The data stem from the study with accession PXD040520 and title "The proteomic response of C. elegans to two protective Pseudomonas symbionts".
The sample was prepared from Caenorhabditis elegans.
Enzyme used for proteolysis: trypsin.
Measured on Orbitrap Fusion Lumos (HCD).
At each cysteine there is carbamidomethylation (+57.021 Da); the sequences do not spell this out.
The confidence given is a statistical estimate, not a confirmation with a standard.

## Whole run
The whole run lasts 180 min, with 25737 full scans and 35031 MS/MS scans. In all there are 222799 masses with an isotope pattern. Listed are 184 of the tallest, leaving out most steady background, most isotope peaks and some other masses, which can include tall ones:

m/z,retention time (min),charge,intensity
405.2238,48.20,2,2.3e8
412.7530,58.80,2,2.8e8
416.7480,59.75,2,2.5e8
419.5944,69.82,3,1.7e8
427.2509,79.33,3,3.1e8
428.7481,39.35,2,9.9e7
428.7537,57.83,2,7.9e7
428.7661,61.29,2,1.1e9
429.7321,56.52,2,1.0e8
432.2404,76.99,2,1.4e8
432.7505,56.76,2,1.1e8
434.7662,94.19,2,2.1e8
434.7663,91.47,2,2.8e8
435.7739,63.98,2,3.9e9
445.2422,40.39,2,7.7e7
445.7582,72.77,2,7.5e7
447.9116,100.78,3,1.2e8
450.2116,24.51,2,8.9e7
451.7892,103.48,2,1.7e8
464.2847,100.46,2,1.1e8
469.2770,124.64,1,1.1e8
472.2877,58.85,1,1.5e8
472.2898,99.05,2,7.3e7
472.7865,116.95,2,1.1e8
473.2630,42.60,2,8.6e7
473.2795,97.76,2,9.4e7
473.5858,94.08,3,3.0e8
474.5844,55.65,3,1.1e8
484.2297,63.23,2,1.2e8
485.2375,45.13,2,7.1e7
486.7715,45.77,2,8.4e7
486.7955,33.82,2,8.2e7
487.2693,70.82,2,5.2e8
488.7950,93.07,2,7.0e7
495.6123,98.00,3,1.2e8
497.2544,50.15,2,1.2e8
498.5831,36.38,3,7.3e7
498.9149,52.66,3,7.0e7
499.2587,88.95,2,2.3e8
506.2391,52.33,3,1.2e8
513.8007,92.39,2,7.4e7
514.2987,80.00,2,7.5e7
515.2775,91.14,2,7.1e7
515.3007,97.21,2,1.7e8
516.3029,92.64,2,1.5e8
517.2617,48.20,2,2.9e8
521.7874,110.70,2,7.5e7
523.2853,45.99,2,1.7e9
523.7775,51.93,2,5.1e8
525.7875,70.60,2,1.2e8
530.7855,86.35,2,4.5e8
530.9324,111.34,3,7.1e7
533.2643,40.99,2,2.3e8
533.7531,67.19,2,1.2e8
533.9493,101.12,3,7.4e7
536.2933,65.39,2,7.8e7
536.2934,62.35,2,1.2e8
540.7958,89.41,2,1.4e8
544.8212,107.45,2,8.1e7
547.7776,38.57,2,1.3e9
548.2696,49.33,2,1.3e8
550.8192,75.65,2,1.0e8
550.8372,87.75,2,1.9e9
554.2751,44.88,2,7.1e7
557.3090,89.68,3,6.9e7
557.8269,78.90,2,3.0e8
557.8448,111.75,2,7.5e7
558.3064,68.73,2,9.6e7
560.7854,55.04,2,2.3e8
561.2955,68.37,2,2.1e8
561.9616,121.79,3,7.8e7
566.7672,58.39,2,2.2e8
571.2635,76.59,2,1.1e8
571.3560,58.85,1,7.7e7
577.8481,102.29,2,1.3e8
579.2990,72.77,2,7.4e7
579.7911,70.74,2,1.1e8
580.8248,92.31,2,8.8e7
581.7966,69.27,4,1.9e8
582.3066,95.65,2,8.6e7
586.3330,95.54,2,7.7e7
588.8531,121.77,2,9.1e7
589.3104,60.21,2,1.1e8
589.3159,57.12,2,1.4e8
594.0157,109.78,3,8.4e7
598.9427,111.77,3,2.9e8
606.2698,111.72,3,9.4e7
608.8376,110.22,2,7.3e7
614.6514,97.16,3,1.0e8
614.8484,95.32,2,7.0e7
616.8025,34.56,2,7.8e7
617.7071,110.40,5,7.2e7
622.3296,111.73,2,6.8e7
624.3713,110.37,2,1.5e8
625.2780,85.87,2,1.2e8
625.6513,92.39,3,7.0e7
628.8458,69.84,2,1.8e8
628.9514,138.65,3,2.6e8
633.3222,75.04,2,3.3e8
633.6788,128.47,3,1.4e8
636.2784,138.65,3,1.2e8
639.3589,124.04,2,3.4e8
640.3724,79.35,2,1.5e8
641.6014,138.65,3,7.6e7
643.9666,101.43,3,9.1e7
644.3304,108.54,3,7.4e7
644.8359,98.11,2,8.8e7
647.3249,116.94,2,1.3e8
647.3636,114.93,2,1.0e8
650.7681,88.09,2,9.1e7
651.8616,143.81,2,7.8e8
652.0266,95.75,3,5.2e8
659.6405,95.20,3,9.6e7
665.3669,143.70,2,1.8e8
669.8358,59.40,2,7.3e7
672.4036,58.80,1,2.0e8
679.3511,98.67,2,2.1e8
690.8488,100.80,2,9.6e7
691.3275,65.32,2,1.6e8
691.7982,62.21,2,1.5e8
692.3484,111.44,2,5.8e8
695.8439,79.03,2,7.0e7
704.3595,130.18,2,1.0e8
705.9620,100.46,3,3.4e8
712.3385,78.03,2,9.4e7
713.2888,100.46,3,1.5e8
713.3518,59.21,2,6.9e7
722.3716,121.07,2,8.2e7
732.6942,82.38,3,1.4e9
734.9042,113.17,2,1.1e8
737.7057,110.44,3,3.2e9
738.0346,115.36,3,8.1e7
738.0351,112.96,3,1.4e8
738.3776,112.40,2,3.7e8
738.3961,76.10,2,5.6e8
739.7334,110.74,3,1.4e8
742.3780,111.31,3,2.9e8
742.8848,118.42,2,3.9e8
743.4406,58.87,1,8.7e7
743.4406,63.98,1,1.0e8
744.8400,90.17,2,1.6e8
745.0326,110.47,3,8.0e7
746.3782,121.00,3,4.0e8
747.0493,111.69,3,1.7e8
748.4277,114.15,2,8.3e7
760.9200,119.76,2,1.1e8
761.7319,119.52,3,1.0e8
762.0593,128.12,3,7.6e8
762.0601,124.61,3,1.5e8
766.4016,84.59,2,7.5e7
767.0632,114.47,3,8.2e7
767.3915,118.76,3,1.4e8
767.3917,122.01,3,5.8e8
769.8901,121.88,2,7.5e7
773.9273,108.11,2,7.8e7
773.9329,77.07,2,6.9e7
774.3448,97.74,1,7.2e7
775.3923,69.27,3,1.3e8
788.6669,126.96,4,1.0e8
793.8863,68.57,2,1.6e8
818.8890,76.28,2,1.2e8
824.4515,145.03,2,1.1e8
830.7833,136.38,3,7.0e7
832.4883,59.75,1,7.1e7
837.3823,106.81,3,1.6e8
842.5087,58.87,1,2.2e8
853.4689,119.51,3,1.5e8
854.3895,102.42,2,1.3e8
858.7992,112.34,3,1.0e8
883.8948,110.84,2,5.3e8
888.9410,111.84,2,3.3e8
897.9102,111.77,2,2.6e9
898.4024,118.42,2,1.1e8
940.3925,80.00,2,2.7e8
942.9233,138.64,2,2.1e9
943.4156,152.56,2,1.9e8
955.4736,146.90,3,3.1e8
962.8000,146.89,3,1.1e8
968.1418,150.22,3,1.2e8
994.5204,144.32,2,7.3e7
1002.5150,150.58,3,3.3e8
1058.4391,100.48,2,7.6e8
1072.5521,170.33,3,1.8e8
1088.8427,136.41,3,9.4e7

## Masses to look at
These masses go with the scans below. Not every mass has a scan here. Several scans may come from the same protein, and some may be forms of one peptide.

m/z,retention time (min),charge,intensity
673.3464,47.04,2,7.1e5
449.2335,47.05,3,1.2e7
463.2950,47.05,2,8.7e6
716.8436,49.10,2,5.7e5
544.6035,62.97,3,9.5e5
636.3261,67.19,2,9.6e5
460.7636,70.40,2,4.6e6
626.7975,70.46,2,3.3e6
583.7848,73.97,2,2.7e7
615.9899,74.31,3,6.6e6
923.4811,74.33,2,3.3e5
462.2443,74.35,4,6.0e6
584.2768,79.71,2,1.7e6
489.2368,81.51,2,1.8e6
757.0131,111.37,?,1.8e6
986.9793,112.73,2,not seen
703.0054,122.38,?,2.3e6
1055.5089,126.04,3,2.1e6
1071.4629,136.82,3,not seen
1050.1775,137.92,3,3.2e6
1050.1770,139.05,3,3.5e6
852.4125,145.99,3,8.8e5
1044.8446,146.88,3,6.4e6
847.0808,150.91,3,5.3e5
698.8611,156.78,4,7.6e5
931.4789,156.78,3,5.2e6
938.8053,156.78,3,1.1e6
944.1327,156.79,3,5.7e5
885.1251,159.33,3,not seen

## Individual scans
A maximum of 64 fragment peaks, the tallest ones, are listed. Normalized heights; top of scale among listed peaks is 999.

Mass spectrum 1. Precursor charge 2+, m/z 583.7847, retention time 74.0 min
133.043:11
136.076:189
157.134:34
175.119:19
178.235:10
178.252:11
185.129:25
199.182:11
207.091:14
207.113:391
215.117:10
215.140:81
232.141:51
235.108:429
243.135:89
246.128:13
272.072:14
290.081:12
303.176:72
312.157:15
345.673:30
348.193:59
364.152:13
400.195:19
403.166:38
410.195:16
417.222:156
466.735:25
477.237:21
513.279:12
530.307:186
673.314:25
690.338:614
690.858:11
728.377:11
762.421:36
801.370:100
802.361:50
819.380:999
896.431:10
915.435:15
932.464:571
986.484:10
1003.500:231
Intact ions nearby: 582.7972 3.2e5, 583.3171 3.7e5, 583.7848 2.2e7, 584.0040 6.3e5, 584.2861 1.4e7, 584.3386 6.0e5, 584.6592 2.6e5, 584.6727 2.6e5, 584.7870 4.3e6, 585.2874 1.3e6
Rank 1: YAIECLNAGR 99%
From: Short/branched chain specific acyl-CoA dehydrogenase, mitochondrial (acdh-1, H2KZG6)
Peak annotations: 175.119 -> y1, 232.141 -> y2, 303.176 -> y3, 417.222 -> y4, 530.307 -> y5, 690.338 -> y6, 345.673 -> y6^2, 819.380 -> y7, 410.195 -> y7^2, 932.464 -> y8, 466.735 -> y8^2, 1003.500 -> y9, 235.108 -> b2, 348.193 -> b3, 477.237 -> b4, 215.117 -> y2-17, 400.195 -> y4-17, 513.279 -> y5-17, 673.314 -> y6-17, 801.370 -> y7-18, 802.361 -> y7-17, 915.435 -> y8-17, 986.484 -> y9-17, 207.113 -> a2, 157.134 -> internal AI-28, 185.129 -> internal AI, 215.140 -> internal IE-28, 243.135 -> internal IE, 272.072 -> internal EC-18, 290.081 -> internal EC, 403.166 -> internal IEC, 133.043 -> imm C(cam), 136.076 -> imm Y

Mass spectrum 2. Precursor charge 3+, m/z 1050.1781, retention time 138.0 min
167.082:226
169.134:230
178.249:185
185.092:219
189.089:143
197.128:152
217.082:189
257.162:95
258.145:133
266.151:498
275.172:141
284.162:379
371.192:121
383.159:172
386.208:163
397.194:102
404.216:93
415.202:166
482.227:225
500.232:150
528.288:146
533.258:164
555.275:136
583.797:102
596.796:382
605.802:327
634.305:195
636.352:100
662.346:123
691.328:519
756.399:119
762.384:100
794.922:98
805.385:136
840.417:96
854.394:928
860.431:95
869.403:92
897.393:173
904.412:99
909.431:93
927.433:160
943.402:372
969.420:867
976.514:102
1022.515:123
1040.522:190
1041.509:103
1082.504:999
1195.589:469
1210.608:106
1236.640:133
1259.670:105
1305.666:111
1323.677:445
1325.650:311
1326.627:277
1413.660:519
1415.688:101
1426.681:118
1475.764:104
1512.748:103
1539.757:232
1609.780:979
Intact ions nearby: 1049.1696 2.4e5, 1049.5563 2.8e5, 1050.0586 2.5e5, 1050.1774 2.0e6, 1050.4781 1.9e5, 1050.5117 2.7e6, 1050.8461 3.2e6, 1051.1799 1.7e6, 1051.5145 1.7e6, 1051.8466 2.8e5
Rank 1: TDPSVSAM(ox)VGIHNTLPVSMIIDYGTEEQK 99%
From: Short/branched chain specific acyl-CoA dehydrogenase, mitochondrial (acdh-1, H2KZG6)
Peak annotations: 275.172 -> y2, 404.216 -> y3, 533.258 -> y4, 634.305 -> y5, 691.328 -> y6, 854.394 -> y7, 969.420 -> y8, 1082.504 -> y9, 1195.589 -> y10, 1326.627 -> y11, 1413.660 -> y12, 1609.780 -> y14, 217.082 -> b2, 500.232 -> b5, 904.412 -> b9, 1426.681 -> b14, 1539.757 -> b15, 257.162 -> y2-18, 258.145 -> y2-17, 386.208 -> y3-18, 383.159 -> b4-18, 482.227 -> b5-18, 840.417 -> b9-64, 1475.764 -> b15-64, 189.089 -> a2, 167.082 -> internal PS-18, 169.134 -> internal PV-28, 185.092 -> internal PS, 197.128 -> internal PV, 266.151 -> internal PSV-18, 284.162 -> internal PSV, 371.192 -> internal PSVS, 415.202 -> internal PVSM, 528.288 -> internal PVSMI

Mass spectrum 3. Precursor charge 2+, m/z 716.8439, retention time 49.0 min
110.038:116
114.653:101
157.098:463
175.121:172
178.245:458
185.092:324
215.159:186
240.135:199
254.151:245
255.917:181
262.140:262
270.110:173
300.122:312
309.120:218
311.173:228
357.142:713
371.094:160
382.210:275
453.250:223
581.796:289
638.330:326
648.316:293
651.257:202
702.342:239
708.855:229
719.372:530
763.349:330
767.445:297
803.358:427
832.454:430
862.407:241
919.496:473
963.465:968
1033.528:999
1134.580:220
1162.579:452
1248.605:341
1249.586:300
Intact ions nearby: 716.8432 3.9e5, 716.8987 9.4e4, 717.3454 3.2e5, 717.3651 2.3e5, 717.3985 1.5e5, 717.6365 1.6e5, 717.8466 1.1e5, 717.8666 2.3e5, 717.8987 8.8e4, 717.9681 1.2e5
Rank 1: (+26)-SADGLTVDKEEDK 65% or none of these 35%
From: Short/branched chain specific acyl-CoA dehydrogenase, mitochondrial (acdh-1, H2KZG6), if the peptide is right
Peak annotations: 262.140 -> y2, 648.316 -> y5, 763.349 -> y6, 862.407 -> y7, 963.465 -> y8, 1248.605 -> y11, 185.092 -> b2, 300.122 -> b3, 357.142 -> b4, 157.098 -> a2

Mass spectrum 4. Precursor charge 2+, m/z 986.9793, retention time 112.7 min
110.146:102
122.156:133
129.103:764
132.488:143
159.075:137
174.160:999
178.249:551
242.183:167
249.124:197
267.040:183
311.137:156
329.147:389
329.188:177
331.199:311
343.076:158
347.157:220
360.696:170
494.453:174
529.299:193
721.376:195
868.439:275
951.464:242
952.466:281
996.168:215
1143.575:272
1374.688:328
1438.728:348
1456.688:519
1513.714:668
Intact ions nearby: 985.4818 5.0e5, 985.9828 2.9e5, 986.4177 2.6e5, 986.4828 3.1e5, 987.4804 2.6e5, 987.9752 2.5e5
Rank 1: STTGIGPESFQFTSSVEAK 90%
From: alpha-1,2-Mannosidase (mans-1, P90787)
Peak annotations: 721.376 -> y7, 868.439 -> y8, 1143.575 -> y10, 1456.688 -> y13, 1513.714 -> y14, 347.157 -> b4, 129.103 -> y1-18, 329.188 -> y3-18, 329.147 -> b4-18

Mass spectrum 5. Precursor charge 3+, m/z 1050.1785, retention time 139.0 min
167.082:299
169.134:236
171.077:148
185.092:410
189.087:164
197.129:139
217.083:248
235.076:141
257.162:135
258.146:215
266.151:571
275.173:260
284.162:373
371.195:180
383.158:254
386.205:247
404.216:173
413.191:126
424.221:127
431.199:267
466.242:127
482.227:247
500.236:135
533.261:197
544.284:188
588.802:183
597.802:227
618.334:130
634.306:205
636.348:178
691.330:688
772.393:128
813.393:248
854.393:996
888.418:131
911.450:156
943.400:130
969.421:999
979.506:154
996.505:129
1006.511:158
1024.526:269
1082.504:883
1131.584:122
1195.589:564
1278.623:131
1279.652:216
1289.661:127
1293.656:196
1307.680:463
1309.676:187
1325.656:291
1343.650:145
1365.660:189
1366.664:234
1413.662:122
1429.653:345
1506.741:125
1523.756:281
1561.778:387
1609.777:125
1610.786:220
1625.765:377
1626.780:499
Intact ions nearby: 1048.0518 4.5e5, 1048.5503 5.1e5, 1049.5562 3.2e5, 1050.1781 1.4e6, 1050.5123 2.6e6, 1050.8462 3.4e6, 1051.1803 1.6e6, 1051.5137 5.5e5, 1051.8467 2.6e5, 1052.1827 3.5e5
The same precursor as scan 2. A modification may sit on another residue here, which would move the fragments between the two sites. Recurring here: scan 2's y2, y3, y4, y5, y6, y7, y8 and y9.
Rank 1: TDPSVSAMVGIHNTLPVSM(ox)IIDYGTEEQK 99%
From: Short/branched chain specific acyl-CoA dehydrogenase, mitochondrial (acdh-1, H2KZG6)
Peak annotations: 275.173 -> y2, 404.216 -> y3, 533.261 -> y4, 634.306 -> y5, 691.330 -> y6, 854.393 -> y7, 969.421 -> y8, 1082.504 -> y9, 1429.653 -> y12, 1625.765 -> y14, 813.393 -> y14^2, 217.083 -> b2, 500.236 -> b5, 888.418 -> b9, 1195.589 -> b12, 1523.756 -> b15, 257.162 -> y2-18, 258.146 -> y2-17, 386.205 -> y3-18, 1278.623 -> y11-64, 1365.660 -> y12-64, 1561.778 -> y14-64, 911.450 -> y16-18^2, 383.158 -> b4-18, 482.227 -> b5-18, 1506.741 -> b15-17, 189.087 -> a2, 167.082 -> internal PS-18, 169.134 -> internal PV-28, 185.092 -> internal PS, 197.129 -> internal PV, 235.076 -> internal SM(ox), 266.151 -> internal PSV-18, 284.162 -> internal PSV, 371.195 -> internal PSVS, 431.199 -> internal PVSM(ox), 466.242 -> internal IHNT, 544.284 -> internal PVSM(ox)I, 1366.664 -> y12-64 M+1, 1626.780 -> y14 M+1

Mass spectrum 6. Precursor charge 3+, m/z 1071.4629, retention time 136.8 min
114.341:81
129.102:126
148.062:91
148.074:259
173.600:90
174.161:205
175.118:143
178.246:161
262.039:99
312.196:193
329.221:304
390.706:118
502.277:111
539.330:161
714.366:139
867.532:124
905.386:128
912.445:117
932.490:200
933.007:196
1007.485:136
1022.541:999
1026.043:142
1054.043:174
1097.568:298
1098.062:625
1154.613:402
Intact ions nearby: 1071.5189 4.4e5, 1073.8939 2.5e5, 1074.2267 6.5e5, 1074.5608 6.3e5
Rank 1: none found

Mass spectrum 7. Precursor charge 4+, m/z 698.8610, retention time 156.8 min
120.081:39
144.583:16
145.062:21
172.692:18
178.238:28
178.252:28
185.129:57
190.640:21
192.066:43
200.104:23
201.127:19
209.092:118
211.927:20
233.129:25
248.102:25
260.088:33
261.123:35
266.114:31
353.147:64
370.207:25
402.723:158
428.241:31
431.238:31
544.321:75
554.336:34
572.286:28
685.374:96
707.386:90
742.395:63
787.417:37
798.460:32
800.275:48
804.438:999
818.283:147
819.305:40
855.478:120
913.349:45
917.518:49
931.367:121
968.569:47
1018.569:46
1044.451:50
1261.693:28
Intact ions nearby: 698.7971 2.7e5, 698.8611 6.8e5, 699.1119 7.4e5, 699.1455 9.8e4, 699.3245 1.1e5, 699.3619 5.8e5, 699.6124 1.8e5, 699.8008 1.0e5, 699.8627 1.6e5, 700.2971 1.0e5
Rank 1: IAIGAQMIGLAQGCFDQTIPYLQQR 99%
From: Short/branched chain specific acyl-CoA dehydrogenase, mitochondrial (acdh-1, H2KZG6)
Peak annotations: 431.238 -> y3, 544.321 -> y4, 707.386 -> y5, 804.438 -> y6, 402.723 -> y6^2, 917.518 -> y7, 1018.569 -> y8, 185.129 -> b2, 554.336 -> b6, 685.374 -> b7, 798.460 -> b8, 855.478 -> b9, 968.569 -> b10, 787.417 -> y6-17, 200.104 -> internal AQ, 233.129 -> internal PY-28, 261.123 -> internal PY, 370.207 -> internal LQQ, 120.081 -> imm F

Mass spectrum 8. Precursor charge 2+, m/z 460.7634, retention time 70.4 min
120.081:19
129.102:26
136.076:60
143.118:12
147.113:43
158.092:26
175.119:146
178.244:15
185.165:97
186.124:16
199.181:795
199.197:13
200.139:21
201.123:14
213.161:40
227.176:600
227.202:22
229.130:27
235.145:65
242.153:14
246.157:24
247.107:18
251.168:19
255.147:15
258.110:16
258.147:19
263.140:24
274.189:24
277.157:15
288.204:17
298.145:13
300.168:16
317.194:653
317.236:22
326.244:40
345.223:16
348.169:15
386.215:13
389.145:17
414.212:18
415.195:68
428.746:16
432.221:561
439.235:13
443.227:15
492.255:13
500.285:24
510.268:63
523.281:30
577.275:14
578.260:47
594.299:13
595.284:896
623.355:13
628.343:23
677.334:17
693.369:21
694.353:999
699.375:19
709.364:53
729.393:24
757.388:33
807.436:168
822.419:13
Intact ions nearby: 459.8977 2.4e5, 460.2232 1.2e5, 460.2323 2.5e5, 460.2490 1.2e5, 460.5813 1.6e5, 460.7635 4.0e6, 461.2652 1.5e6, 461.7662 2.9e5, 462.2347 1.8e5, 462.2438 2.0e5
Rank 1: LLVYN(deam)AAR 99%
From: Short/branched chain specific acyl-CoA dehydrogenase, mitochondrial (acdh-1, H2KZG6)
Peak annotations: 175.119 -> y1, 246.157 -> y2, 317.194 -> y3, 432.221 -> y4, 595.284 -> y5, 298.145 -> y5^2, 694.353 -> y6, 807.436 -> y7, 227.176 -> b2, 326.244 -> b3, 158.092 -> y1-17, 229.130 -> y2-17, 300.168 -> y3-17, 414.212 -> y4-18, 415.195 -> y4-17, 578.260 -> y5-17, 199.181 -> a2, 185.165 -> internal LV-28, 213.161 -> internal LV, 235.145 -> internal VY-28, 258.110 -> internal N(deam)AA, 263.140 -> internal VY, 136.076 -> imm Y

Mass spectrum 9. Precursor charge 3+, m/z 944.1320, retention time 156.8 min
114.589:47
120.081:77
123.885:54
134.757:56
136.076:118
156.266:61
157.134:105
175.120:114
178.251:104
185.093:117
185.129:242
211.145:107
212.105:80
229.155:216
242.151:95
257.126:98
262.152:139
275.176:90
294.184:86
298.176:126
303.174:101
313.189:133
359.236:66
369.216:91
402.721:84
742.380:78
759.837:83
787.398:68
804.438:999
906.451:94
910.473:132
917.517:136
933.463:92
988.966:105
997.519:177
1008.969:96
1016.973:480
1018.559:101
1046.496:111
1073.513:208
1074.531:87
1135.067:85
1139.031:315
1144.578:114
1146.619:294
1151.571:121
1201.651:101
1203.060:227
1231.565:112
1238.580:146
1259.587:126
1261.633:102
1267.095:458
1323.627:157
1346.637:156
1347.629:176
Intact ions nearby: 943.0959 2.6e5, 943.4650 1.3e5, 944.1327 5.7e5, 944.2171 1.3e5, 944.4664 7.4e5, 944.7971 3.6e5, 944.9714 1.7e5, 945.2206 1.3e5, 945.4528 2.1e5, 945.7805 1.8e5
Relative to scan 7, the neutral mass is about 37.96 Da heavier. The peaks in common include scan 7's b2, y6, y6^2, y7 and y8.
Rank 1: IAIGAQMIGLAQGCFDQTIPYLQQR and a potassium ion in place of a proton (+37.956 Da), position not fixed by the fragments 90%
From: Short/branched chain specific acyl-CoA dehydrogenase, mitochondrial (acdh-1, H2KZG6)
Peak annotations: 175.120 -> y1, 303.174 -> y2, 804.438 -> y6, 402.721 -> y6^2, 917.517 -> y7, 1018.559 -> y8, 1146.619 -> y9, 1016.973 -> y17^2, 1073.513 -> y18^2, 1139.031 -> y19^2, 1203.060 -> y20^2, 1238.580 -> y21^2, 1267.095 -> y22^2, 1323.627 -> y23^2, 185.129 -> b2, 787.398 -> y6-17, 157.134 -> a2, 211.145 -> internal IP, 242.151 -> internal LQ, 257.126 -> internal QQ, 313.189 -> internal LAQ, 120.081 -> imm F, 136.076 -> imm Y

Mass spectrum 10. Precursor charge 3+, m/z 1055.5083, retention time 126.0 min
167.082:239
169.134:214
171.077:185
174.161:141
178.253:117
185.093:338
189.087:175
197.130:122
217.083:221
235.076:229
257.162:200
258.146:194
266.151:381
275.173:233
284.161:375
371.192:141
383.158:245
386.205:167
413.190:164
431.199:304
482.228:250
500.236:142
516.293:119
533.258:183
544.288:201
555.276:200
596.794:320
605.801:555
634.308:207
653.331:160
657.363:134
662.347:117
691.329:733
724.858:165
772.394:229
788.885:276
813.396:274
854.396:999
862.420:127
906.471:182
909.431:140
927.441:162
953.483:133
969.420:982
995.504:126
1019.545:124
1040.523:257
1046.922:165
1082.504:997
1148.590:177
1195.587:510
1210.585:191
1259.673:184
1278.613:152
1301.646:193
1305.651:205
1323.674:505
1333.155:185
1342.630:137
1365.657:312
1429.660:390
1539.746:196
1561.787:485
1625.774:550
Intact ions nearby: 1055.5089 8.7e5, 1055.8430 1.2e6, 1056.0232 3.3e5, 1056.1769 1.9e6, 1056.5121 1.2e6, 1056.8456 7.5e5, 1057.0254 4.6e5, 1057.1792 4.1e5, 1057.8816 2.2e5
Relative to scan 5, this peptide measures about 15.99 Da heavier. Recurring here: scan 5's y5, y6, y7, y8, y9, y12, y14 and y14^2. Moved by the same mass: scan 5's b15 to 1539.746.
Rank 1: TDPSVSAM(ox)VGIHNTLPVSM(ox)IIDYGTEEQK 90%
From: Short/branched chain specific acyl-CoA dehydrogenase, mitochondrial (acdh-1, H2KZG6)
Peak annotations: 275.173 -> y2, 533.258 -> y4, 634.308 -> y5, 691.329 -> y6, 854.396 -> y7, 969.420 -> y8, 1082.504 -> y9, 1195.587 -> y10, 1342.630 -> y11, 1429.660 -> y12, 1625.774 -> y14, 813.396 -> y14^2, 1333.155 -> y24^2, 217.083 -> b2, 500.236 -> b5, 1539.746 -> b15, 257.162 -> y2-18, 258.146 -> y2-17, 386.205 -> y3-18, 1365.657 -> y12-64, 1561.787 -> y14-64, 383.158 -> b4-18, 482.228 -> b5-18, 189.087 -> a2, 167.082 -> internal PS-18, 169.134 -> internal PV-28, 185.093 -> internal PS, 197.130 -> internal PV, 235.076 -> internal SM(ox), 266.151 -> internal PSV-18, 284.161 -> internal PSV, 371.192 -> internal PSVS, 431.199 -> internal PVSM(ox), 657.363 -> internal PVSM(ox)II

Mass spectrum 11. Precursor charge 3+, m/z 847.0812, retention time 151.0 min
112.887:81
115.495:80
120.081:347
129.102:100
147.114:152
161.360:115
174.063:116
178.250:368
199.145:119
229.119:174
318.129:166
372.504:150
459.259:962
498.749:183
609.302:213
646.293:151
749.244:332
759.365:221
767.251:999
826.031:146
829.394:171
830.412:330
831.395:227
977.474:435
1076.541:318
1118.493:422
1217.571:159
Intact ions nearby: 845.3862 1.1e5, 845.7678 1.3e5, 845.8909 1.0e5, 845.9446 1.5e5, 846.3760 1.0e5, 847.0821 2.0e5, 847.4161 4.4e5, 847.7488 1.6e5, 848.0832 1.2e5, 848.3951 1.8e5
Rank 1: MWITNSGEAQVFVVFANADPSQK 90%
From: Short/branched chain specific acyl-CoA dehydrogenase, mitochondrial (acdh-1, H2KZG6)
Peak annotations: 147.114 -> y1, 459.259 -> y4, 759.365 -> y7, 830.412 -> y8, 977.474 -> y9, 1076.541 -> y10, 318.129 -> b2, 1118.493 -> b10, 1217.571 -> b11, 129.102 -> y1-18, 199.145 -> internal VV, 120.081 -> imm F

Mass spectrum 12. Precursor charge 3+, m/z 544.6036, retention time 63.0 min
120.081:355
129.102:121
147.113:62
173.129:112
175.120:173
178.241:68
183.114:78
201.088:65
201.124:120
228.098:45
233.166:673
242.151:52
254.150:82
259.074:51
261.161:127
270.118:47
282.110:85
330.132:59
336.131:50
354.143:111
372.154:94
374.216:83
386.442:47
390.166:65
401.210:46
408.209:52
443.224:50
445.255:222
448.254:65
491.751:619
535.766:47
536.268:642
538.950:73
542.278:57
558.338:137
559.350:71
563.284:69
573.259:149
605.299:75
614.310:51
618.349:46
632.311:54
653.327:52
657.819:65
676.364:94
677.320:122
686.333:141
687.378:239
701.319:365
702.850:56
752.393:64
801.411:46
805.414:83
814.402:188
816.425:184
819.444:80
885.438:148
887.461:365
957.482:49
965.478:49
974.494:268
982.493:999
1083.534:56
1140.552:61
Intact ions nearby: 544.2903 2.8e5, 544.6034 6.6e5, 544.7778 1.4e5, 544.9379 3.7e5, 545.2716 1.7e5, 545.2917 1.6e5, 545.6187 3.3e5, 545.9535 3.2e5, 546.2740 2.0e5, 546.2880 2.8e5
Rank 1: FLGSSGTPAIQCTHR 99%
From: FACT complex subunit SSRP1-A (hmg-4, P41848) (or a close relative)
Peak annotations: 175.120 -> y1, 573.259 -> y4, 701.319 -> y5, 814.402 -> y6, 885.438 -> y7, 443.224 -> y7^2, 982.493 -> y8, 491.751 -> y8^2, 1083.534 -> y9, 542.278 -> y9^2, 657.819 -> y12^2, 686.333 -> y13^2, 261.161 -> b2, 605.299 -> y11-18^2, 677.320 -> y13-18^2, 632.311 -> b7-18, 233.166 -> a2, 242.151 -> internal IQ, 120.081 -> imm F
Probably mixed in: LSAEEIAAQR, 2+, precursor 544.29. Ions: 201.124 -> b2, 374.216 -> y3, 445.255 -> y4, 558.338 -> y5, 687.378 -> y6, 816.425 -> y7, 887.461 -> y8, 974.494 -> y9

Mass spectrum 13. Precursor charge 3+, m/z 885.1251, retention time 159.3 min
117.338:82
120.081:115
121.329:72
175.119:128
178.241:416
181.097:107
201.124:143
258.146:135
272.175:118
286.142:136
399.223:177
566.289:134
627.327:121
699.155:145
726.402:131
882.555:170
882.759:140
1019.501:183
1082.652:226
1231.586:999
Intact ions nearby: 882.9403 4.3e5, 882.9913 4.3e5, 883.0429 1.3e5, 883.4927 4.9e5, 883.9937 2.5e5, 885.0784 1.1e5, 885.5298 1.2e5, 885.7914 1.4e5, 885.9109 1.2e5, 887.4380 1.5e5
Rank 1: N(deam)GIIVEVSPNITALPDTEVIDATDR 85% or none of these 15%
From: Dihydropyrimidinase 1 (dhp-1, Q21773)
Peak annotations: 175.119 -> y1, 1019.501 -> y9, 1231.586 -> y11, 286.142 -> b3, 399.223 -> b4, 627.327 -> b6, 726.402 -> b7, 258.146 -> a3

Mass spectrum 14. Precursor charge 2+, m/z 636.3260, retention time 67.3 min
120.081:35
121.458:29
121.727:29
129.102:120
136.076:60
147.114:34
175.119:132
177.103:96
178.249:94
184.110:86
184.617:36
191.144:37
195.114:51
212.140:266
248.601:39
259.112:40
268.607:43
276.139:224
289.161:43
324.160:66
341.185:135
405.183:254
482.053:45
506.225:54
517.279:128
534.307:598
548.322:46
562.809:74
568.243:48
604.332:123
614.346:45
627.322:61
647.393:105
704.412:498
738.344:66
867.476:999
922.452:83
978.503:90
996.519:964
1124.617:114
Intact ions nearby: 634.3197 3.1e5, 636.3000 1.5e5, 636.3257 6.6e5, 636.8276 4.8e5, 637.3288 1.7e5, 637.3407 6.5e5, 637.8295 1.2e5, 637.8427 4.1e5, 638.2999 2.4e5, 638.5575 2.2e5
Rank 1: M(ox)KEYGIPYVR 99%
From: Short/branched chain specific acyl-CoA dehydrogenase, mitochondrial (acdh-1, H2KZG6)
Peak annotations: 175.119 -> y1, 534.307 -> y4, 647.393 -> y5, 704.412 -> y6, 867.476 -> y7, 996.519 -> y8, 1124.617 -> y9, 562.809 -> y9^2, 276.139 -> b2, 405.183 -> b3, 568.243 -> b4, 738.344 -> b6, 517.279 -> y4-17, 978.503 -> y8-18, 212.140 -> b2-64, 259.112 -> b2-17, 341.185 -> b3-64, 604.332 -> precursor-64^2, 627.322 -> precursor-18^2, 136.076 -> imm Y

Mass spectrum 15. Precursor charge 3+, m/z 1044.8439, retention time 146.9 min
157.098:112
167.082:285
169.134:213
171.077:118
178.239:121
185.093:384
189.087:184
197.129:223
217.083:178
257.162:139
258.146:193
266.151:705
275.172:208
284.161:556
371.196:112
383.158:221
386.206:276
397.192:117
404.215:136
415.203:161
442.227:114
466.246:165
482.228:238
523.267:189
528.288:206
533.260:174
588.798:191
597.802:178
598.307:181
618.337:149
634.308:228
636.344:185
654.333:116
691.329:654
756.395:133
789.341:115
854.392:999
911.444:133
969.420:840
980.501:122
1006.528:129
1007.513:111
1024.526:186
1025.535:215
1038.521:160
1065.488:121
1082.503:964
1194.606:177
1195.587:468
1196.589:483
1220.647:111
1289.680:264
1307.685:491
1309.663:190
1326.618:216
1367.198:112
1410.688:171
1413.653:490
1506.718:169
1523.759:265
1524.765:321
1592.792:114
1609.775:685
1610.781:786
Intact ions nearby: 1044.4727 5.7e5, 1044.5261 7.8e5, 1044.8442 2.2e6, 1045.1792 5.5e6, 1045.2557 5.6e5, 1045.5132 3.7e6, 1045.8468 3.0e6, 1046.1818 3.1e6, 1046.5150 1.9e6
Compared with scan 2, this peptide measures about 16.00 Da lighter. Shared peaks include scan 2's y5, y6, y7, y8, y9, y11, y12 and y14. Moved by the same mass: that scan's b14 to 1410.688, b15 to 1523.759.
Rank 1: TDPSVSAMVGIHNTLPVSMIIDYGTEEQK 99%
From: Short/branched chain specific acyl-CoA dehydrogenase, mitochondrial (acdh-1, H2KZG6)
Peak annotations: 275.172 -> y2, 404.215 -> y3, 533.260 -> y4, 634.308 -> y5, 691.329 -> y6, 854.392 -> y7, 969.420 -> y8, 1082.503 -> y9, 1326.618 -> y11, 1413.653 -> y12, 1609.775 -> y14, 217.083 -> b2, 789.341 -> b8, 1195.587 -> b12, 1410.688 -> b14, 1523.759 -> b15, 257.162 -> y2-18, 258.146 -> y2-17, 386.206 -> y3-18, 1065.488 -> y9-17, 383.158 -> b4-18, 482.228 -> b5-18, 1506.718 -> b15-17, 189.087 -> a2, 157.098 -> internal VG, 167.082 -> internal PS-18, 169.134 -> internal PV-28, 185.093 -> internal PS, 197.129 -> internal PV, 266.151 -> internal PSV-18, 284.161 -> internal PSV, 371.196 -> internal PSVS, 415.203 -> internal PVSM, 466.246 -> internal IHNT, 528.288 -> internal PVSMI, 1196.589 -> b12 M+1, 1524.765 -> b15 M+1, 1610.781 -> y14 M+1

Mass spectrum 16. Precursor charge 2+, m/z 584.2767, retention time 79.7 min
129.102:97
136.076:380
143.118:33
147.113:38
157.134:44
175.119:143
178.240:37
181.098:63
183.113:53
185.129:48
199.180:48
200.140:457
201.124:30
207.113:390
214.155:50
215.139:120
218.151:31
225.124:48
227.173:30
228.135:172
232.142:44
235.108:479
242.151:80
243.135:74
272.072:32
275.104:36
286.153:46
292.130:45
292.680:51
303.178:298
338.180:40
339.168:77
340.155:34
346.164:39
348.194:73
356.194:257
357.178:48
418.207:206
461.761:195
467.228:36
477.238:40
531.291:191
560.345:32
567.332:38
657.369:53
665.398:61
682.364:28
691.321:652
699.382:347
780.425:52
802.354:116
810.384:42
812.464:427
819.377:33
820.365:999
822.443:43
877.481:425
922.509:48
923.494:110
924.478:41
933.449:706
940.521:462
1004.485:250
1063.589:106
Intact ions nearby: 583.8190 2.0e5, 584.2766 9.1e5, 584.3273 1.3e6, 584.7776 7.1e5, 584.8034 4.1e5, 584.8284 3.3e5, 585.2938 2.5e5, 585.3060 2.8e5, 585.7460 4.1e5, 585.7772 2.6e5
Relative to scan 1, the neutral mass is about 0.98 Da heavier. Recurring here: scan 1's b2, b3, b4, y1, y2 and y3. Shifted by that mass, divided by the ion's charge: that scan's y4 to 418.207, y5 to 531.291, y6 to 691.321, y6^2 to 346.164, y7 to 820.365.
Rank 1: YAIECLN(deam)AGR 99%
From: Short/branched chain specific acyl-CoA dehydrogenase, mitochondrial (acdh-1, H2KZG6)
Peak annotations: 175.119 -> y1, 232.142 -> y2, 303.178 -> y3, 418.207 -> y4, 531.291 -> y5, 691.321 -> y6, 346.164 -> y6^2, 820.365 -> y7, 933.449 -> y8, 467.228 -> y8^2, 1004.485 -> y9, 235.108 -> b2, 348.194 -> b3, 477.238 -> b4, 286.153 -> y3-17, 802.354 -> y7-18, 207.113 -> a2, 157.134 -> internal AI-28, 185.129 -> internal AI, 215.139 -> internal IE-28, 225.124 -> internal IE-18, 243.135 -> internal IE, 357.178 -> internal LN(deam)AG, 136.076 -> imm Y

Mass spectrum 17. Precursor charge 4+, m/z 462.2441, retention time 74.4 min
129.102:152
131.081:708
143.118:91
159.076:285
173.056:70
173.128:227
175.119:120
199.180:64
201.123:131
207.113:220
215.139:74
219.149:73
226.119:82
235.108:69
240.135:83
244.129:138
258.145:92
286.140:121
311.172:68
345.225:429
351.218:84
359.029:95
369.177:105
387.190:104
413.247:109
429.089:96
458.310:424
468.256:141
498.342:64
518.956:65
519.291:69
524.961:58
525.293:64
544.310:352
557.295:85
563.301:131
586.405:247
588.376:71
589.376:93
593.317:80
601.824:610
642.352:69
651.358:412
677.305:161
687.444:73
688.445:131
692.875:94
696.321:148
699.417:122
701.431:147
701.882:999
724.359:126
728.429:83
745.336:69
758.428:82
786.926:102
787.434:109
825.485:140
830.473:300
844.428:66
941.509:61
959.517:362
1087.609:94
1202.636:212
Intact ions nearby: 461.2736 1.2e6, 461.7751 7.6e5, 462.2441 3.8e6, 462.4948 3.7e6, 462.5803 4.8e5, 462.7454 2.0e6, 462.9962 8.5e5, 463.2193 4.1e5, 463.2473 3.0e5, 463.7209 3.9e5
Rank 1: SADGLTVDKEEDKLGIR 99%
From: Short/branched chain specific acyl-CoA dehydrogenase, mitochondrial (acdh-1, H2KZG6)
Peak annotations: 175.119 -> y1, 345.225 -> y3, 458.310 -> y4, 586.405 -> y5, 701.431 -> y6, 351.218 -> y6^2, 830.473 -> y7, 959.517 -> y8, 1087.609 -> y9, 544.310 -> y9^2, 1202.636 -> y10, 601.824 -> y10^2, 651.358 -> y11^2, 701.882 -> y12^2, 468.256 -> y12^3, 758.428 -> y13^2, 786.926 -> y14^2, 524.961 -> y14^3, 563.301 -> y15^3, 159.076 -> b2, 941.509 -> y8-18, 593.317 -> y10-17^2, 642.352 -> y11-18^2, 692.875 -> y12-18^2, 131.081 -> a2, 173.056 -> internal DG, 173.128 -> internal TV-28, 201.123 -> internal TV, 215.139 -> internal LT, 240.135 -> internal KE-18, 244.129 -> internal DK, 258.145 -> internal KE, 286.140 -> internal DGL, 369.177 -> internal KEE-18, 387.190 -> internal KEE, 525.293 -> y14^3 M+1, 787.434 -> y14^2 M+1

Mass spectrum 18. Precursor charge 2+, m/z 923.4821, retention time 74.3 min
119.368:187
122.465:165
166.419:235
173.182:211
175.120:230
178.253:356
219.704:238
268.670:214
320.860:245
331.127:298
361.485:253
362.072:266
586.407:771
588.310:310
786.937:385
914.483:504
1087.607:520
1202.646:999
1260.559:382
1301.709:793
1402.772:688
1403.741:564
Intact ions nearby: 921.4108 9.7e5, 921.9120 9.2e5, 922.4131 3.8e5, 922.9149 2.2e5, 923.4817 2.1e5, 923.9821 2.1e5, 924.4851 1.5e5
Same neutral mass as scan 17, in a different charge state and at about the same time. The peaks in common include that scan's y1, y5, y9, y10 and y14^2.
Rank 1: SADGLTVDKEEDKLGIR 99%
From: Short/branched chain specific acyl-CoA dehydrogenase, mitochondrial (acdh-1, H2KZG6)
Peak annotations: 175.120 -> y1, 586.407 -> y5, 1087.607 -> y9, 1202.646 -> y10, 1301.709 -> y11, 1402.772 -> y12, 786.937 -> y14^2, 331.127 -> b4, 1260.559 -> b12, 914.483 -> precursor-18^2

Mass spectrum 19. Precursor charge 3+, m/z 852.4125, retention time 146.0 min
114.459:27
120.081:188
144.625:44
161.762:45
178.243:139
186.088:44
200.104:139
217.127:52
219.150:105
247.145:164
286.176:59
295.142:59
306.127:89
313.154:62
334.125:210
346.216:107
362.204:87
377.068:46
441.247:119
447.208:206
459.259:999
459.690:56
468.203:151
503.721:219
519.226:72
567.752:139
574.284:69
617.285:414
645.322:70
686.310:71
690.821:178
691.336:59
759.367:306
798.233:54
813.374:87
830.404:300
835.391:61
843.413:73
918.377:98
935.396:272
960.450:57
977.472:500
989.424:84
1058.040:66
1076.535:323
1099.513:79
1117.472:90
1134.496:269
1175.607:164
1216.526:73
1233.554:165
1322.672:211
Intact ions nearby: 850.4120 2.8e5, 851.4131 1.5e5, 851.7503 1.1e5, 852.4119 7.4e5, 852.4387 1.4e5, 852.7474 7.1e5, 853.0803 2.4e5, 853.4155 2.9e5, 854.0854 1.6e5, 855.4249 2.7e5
Against scan 11, this peptide measures about 15.99 Da heavier. The peaks in common include that scan's y4, y7, y8, y9 and y10. Moved by the same mass: scan 11's b2 to 334.125, b10 to 1134.496, b11 to 1233.554.
Rank 1: M(ox)WITNSGEAQVFVVFANADPSQK 99%
From: Short/branched chain specific acyl-CoA dehydrogenase, mitochondrial (acdh-1, H2KZG6)
Peak annotations: 362.204 -> y3, 459.259 -> y4, 574.284 -> y5, 645.322 -> y6, 759.367 -> y7, 830.404 -> y8, 977.472 -> y9, 1076.535 -> y10, 1175.607 -> y11, 1322.672 -> y12, 334.125 -> b2, 447.208 -> b3, 935.396 -> b8, 1134.496 -> b10, 1233.554 -> b11, 441.247 -> y4-18, 813.374 -> y8-17, 960.450 -> y9-17, 918.377 -> b8-17, 1117.472 -> b10-17, 1216.526 -> b11-17, 306.127 -> a2, 186.088 -> internal AN, 200.104 -> internal AQ, 219.150 -> internal VF-28, 247.145 -> internal VF, 295.142 -> internal PSQ-18, 313.154 -> internal PSQ, 346.216 -> internal VFV, 120.081 -> imm F

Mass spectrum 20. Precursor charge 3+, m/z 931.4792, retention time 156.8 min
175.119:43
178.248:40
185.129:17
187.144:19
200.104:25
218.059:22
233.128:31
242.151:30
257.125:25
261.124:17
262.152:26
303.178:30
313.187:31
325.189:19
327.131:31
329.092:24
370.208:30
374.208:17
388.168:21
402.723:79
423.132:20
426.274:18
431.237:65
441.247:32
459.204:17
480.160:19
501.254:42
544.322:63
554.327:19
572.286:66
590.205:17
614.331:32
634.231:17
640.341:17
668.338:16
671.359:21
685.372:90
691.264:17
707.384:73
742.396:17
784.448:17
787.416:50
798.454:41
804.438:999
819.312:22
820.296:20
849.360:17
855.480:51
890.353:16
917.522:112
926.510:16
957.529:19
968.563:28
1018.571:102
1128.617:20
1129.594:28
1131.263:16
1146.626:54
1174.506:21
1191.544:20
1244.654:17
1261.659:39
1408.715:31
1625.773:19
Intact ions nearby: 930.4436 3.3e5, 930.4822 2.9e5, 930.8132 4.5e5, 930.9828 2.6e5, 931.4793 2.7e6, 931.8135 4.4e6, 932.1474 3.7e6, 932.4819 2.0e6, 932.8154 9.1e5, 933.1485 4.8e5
The same neutral mass as scan 7, in a different charge state and at about the same time. The peaks in common include scan 7's b10, y3, y4, y5, y6, y6^2, y7 and y8.
Rank 1: IAIGAQMIGLAQGCFDQTIPYLQQR 99%
From: Short/branched chain specific acyl-CoA dehydrogenase, mitochondrial (acdh-1, H2KZG6)
Peak annotations: 175.119 -> y1, 303.178 -> y2, 431.237 -> y3, 544.322 -> y4, 707.384 -> y5, 804.438 -> y6, 402.723 -> y6^2, 917.522 -> y7, 1018.571 -> y8, 1146.626 -> y9, 1261.659 -> y10, 1408.715 -> y11, 1625.773 -> y13, 185.129 -> b2, 426.274 -> b5, 554.327 -> b6, 685.372 -> b7, 798.454 -> b8, 855.480 -> b9, 968.563 -> b10, 787.416 -> y6-17, 1128.617 -> y9-18, 1129.594 -> y9-17, 200.104 -> internal AQ, 218.059 -> internal GC, 233.128 -> internal PY-28, 242.151 -> internal LQ, 257.125 -> internal QQ, 261.124 -> internal PY, 313.187 -> internal LAQ, 370.208 -> internal LQQ, 374.208 -> internal IPY, 388.168 -> internal GAQM, 423.132 -> internal CFD

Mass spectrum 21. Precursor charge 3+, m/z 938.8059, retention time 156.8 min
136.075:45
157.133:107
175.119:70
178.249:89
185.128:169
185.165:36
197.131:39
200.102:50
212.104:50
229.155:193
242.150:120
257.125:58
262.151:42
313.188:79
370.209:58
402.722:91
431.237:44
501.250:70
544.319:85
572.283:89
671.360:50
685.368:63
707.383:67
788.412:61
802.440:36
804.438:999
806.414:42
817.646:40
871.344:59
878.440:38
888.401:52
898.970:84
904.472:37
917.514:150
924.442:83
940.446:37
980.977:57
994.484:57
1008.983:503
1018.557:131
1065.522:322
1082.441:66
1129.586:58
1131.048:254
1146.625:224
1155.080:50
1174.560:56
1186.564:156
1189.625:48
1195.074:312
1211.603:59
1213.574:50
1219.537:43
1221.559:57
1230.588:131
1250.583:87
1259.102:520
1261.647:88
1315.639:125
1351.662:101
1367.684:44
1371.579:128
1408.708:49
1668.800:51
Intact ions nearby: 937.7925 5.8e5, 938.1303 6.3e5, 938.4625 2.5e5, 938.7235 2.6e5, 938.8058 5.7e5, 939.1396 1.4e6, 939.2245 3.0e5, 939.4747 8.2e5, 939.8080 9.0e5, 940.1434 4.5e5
Rank 1: no peptide assigned

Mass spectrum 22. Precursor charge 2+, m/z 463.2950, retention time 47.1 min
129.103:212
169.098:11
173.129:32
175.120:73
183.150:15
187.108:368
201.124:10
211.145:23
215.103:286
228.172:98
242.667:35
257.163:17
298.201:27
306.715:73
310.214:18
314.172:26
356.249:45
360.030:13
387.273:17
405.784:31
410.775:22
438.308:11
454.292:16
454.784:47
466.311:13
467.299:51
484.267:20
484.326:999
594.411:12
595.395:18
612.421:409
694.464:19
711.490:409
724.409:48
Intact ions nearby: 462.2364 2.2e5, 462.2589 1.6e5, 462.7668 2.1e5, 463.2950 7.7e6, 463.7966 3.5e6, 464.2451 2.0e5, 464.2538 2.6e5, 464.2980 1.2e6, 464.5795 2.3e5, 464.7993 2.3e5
Rank 1: DVVKPLVR 99%
From: Short/branched chain specific acyl-CoA dehydrogenase, mitochondrial (acdh-1, H2KZG6)
Peak annotations: 175.120 -> y1, 387.273 -> y3, 484.326 -> y4, 242.667 -> y4^2, 612.421 -> y5, 306.715 -> y5^2, 711.490 -> y6, 356.249 -> y6^2, 405.784 -> y7^2, 215.103 -> b2, 314.172 -> b3, 257.163 -> y2-17, 467.299 -> y4-17, 595.395 -> y5-17, 298.201 -> y5-17^2, 694.464 -> y6-17, 187.108 -> a2, 454.292 -> precursor-18^2, 454.784 -> precursor-17^2, 183.150 -> internal PL-28, 211.145 -> internal PL, 228.172 -> internal VK, 310.214 -> internal PLV, 438.308 -> internal VKPL

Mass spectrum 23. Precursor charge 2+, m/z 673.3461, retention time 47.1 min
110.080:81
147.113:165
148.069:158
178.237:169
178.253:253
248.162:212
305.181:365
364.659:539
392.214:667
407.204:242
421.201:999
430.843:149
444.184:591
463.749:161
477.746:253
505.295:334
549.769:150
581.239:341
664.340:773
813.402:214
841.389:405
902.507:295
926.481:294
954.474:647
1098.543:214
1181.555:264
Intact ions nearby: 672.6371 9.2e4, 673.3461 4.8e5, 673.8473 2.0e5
Rank 1: RDGDHFLISGTK 99%
From: Short/branched chain specific acyl-CoA dehydrogenase, mitochondrial (acdh-1, H2KZG6)
Peak annotations: 147.113 -> y1, 248.162 -> y2, 305.181 -> y3, 392.214 -> y4, 505.295 -> y5, 902.507 -> y8, 444.184 -> b4, 581.239 -> b5, 364.659 -> b6^2, 841.389 -> b7, 421.201 -> b7^2, 954.474 -> b8, 477.746 -> b8^2, 1098.543 -> b10, 549.769 -> b10^2, 1181.555 -> b11-18, 813.402 -> a7, 926.481 -> a8, 664.340 -> precursor-18^2

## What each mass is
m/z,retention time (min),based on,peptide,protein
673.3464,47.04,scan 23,RDGDHFLISGTK,acdh-1
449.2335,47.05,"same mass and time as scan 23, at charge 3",RDGDHFLISGTK,acdh-1
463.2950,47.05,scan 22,DVVKPLVR,acdh-1
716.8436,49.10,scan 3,(+26)-SADGLTVDKEEDK (uncertain),"acdh-1, if the peptide is right"
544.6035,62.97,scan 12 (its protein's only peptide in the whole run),FLGSSGTPAIQCTHR,hmg-4 (or a close relative) (rests on one peptide)
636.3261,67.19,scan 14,M(ox)KEYGIPYVR,acdh-1
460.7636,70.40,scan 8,LLVYN(deam)AAR,acdh-1
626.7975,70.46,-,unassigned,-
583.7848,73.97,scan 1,YAIECLNAGR,acdh-1
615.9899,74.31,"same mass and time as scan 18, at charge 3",SADGLTVDKEEDKLGIR,acdh-1
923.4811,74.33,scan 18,SADGLTVDKEEDKLGIR,acdh-1
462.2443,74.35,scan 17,SADGLTVDKEEDKLGIR,acdh-1
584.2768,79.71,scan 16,YAIECLN(deam)AGR,acdh-1
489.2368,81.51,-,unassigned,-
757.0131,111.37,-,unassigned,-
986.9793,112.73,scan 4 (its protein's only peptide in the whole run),STTGIGPESFQFTSSVEAK,mans-1 (rests on one peptide)
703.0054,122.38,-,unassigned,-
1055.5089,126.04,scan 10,TDPSVSAM(ox)VGIHNTLPVSM(ox)IIDYGTEEQK,acdh-1
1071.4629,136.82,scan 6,unassigned,-
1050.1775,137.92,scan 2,TDPSVSAM(ox)VGIHNTLPVSMIIDYGTEEQK,acdh-1
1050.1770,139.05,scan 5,TDPSVSAMVGIHNTLPVSM(ox)IIDYGTEEQK,acdh-1
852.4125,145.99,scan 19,M(ox)WITNSGEAQVFVVFANADPSQK,acdh-1
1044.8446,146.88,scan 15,TDPSVSAMVGIHNTLPVSMIIDYGTEEQK,acdh-1
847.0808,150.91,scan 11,MWITNSGEAQVFVVFANADPSQK,acdh-1
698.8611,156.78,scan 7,IAIGAQMIGLAQGCFDQTIPYLQQR,acdh-1
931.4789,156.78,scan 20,IAIGAQMIGLAQGCFDQTIPYLQQR,acdh-1
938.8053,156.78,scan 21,unassigned,-
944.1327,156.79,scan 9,"IAIGAQMIGLAQGCFDQTIPYLQQR plus a potassium ion in place of a proton (+37.956 Da), site not determined",acdh-1
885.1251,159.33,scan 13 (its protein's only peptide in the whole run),N(deam)GIIVEVSPNITALPDTEVIDATDR,dhp-1 (rests on one peptide)

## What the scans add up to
- Scans 1, 2, 5, 7, 8, 9, 10, 11, 14, 15, 16, 17, 18, 19, 20, 22 and 23: 9 peptides of Short/branched chain specific acyl-CoA dehydrogenase, mitochondrial (acdh-1, H2KZG6). These scans cover residues 65-72, 122-150, 185-219, 231-247, 276-310 and 339-356 of its 427 residues. Scan 3 may belong here too.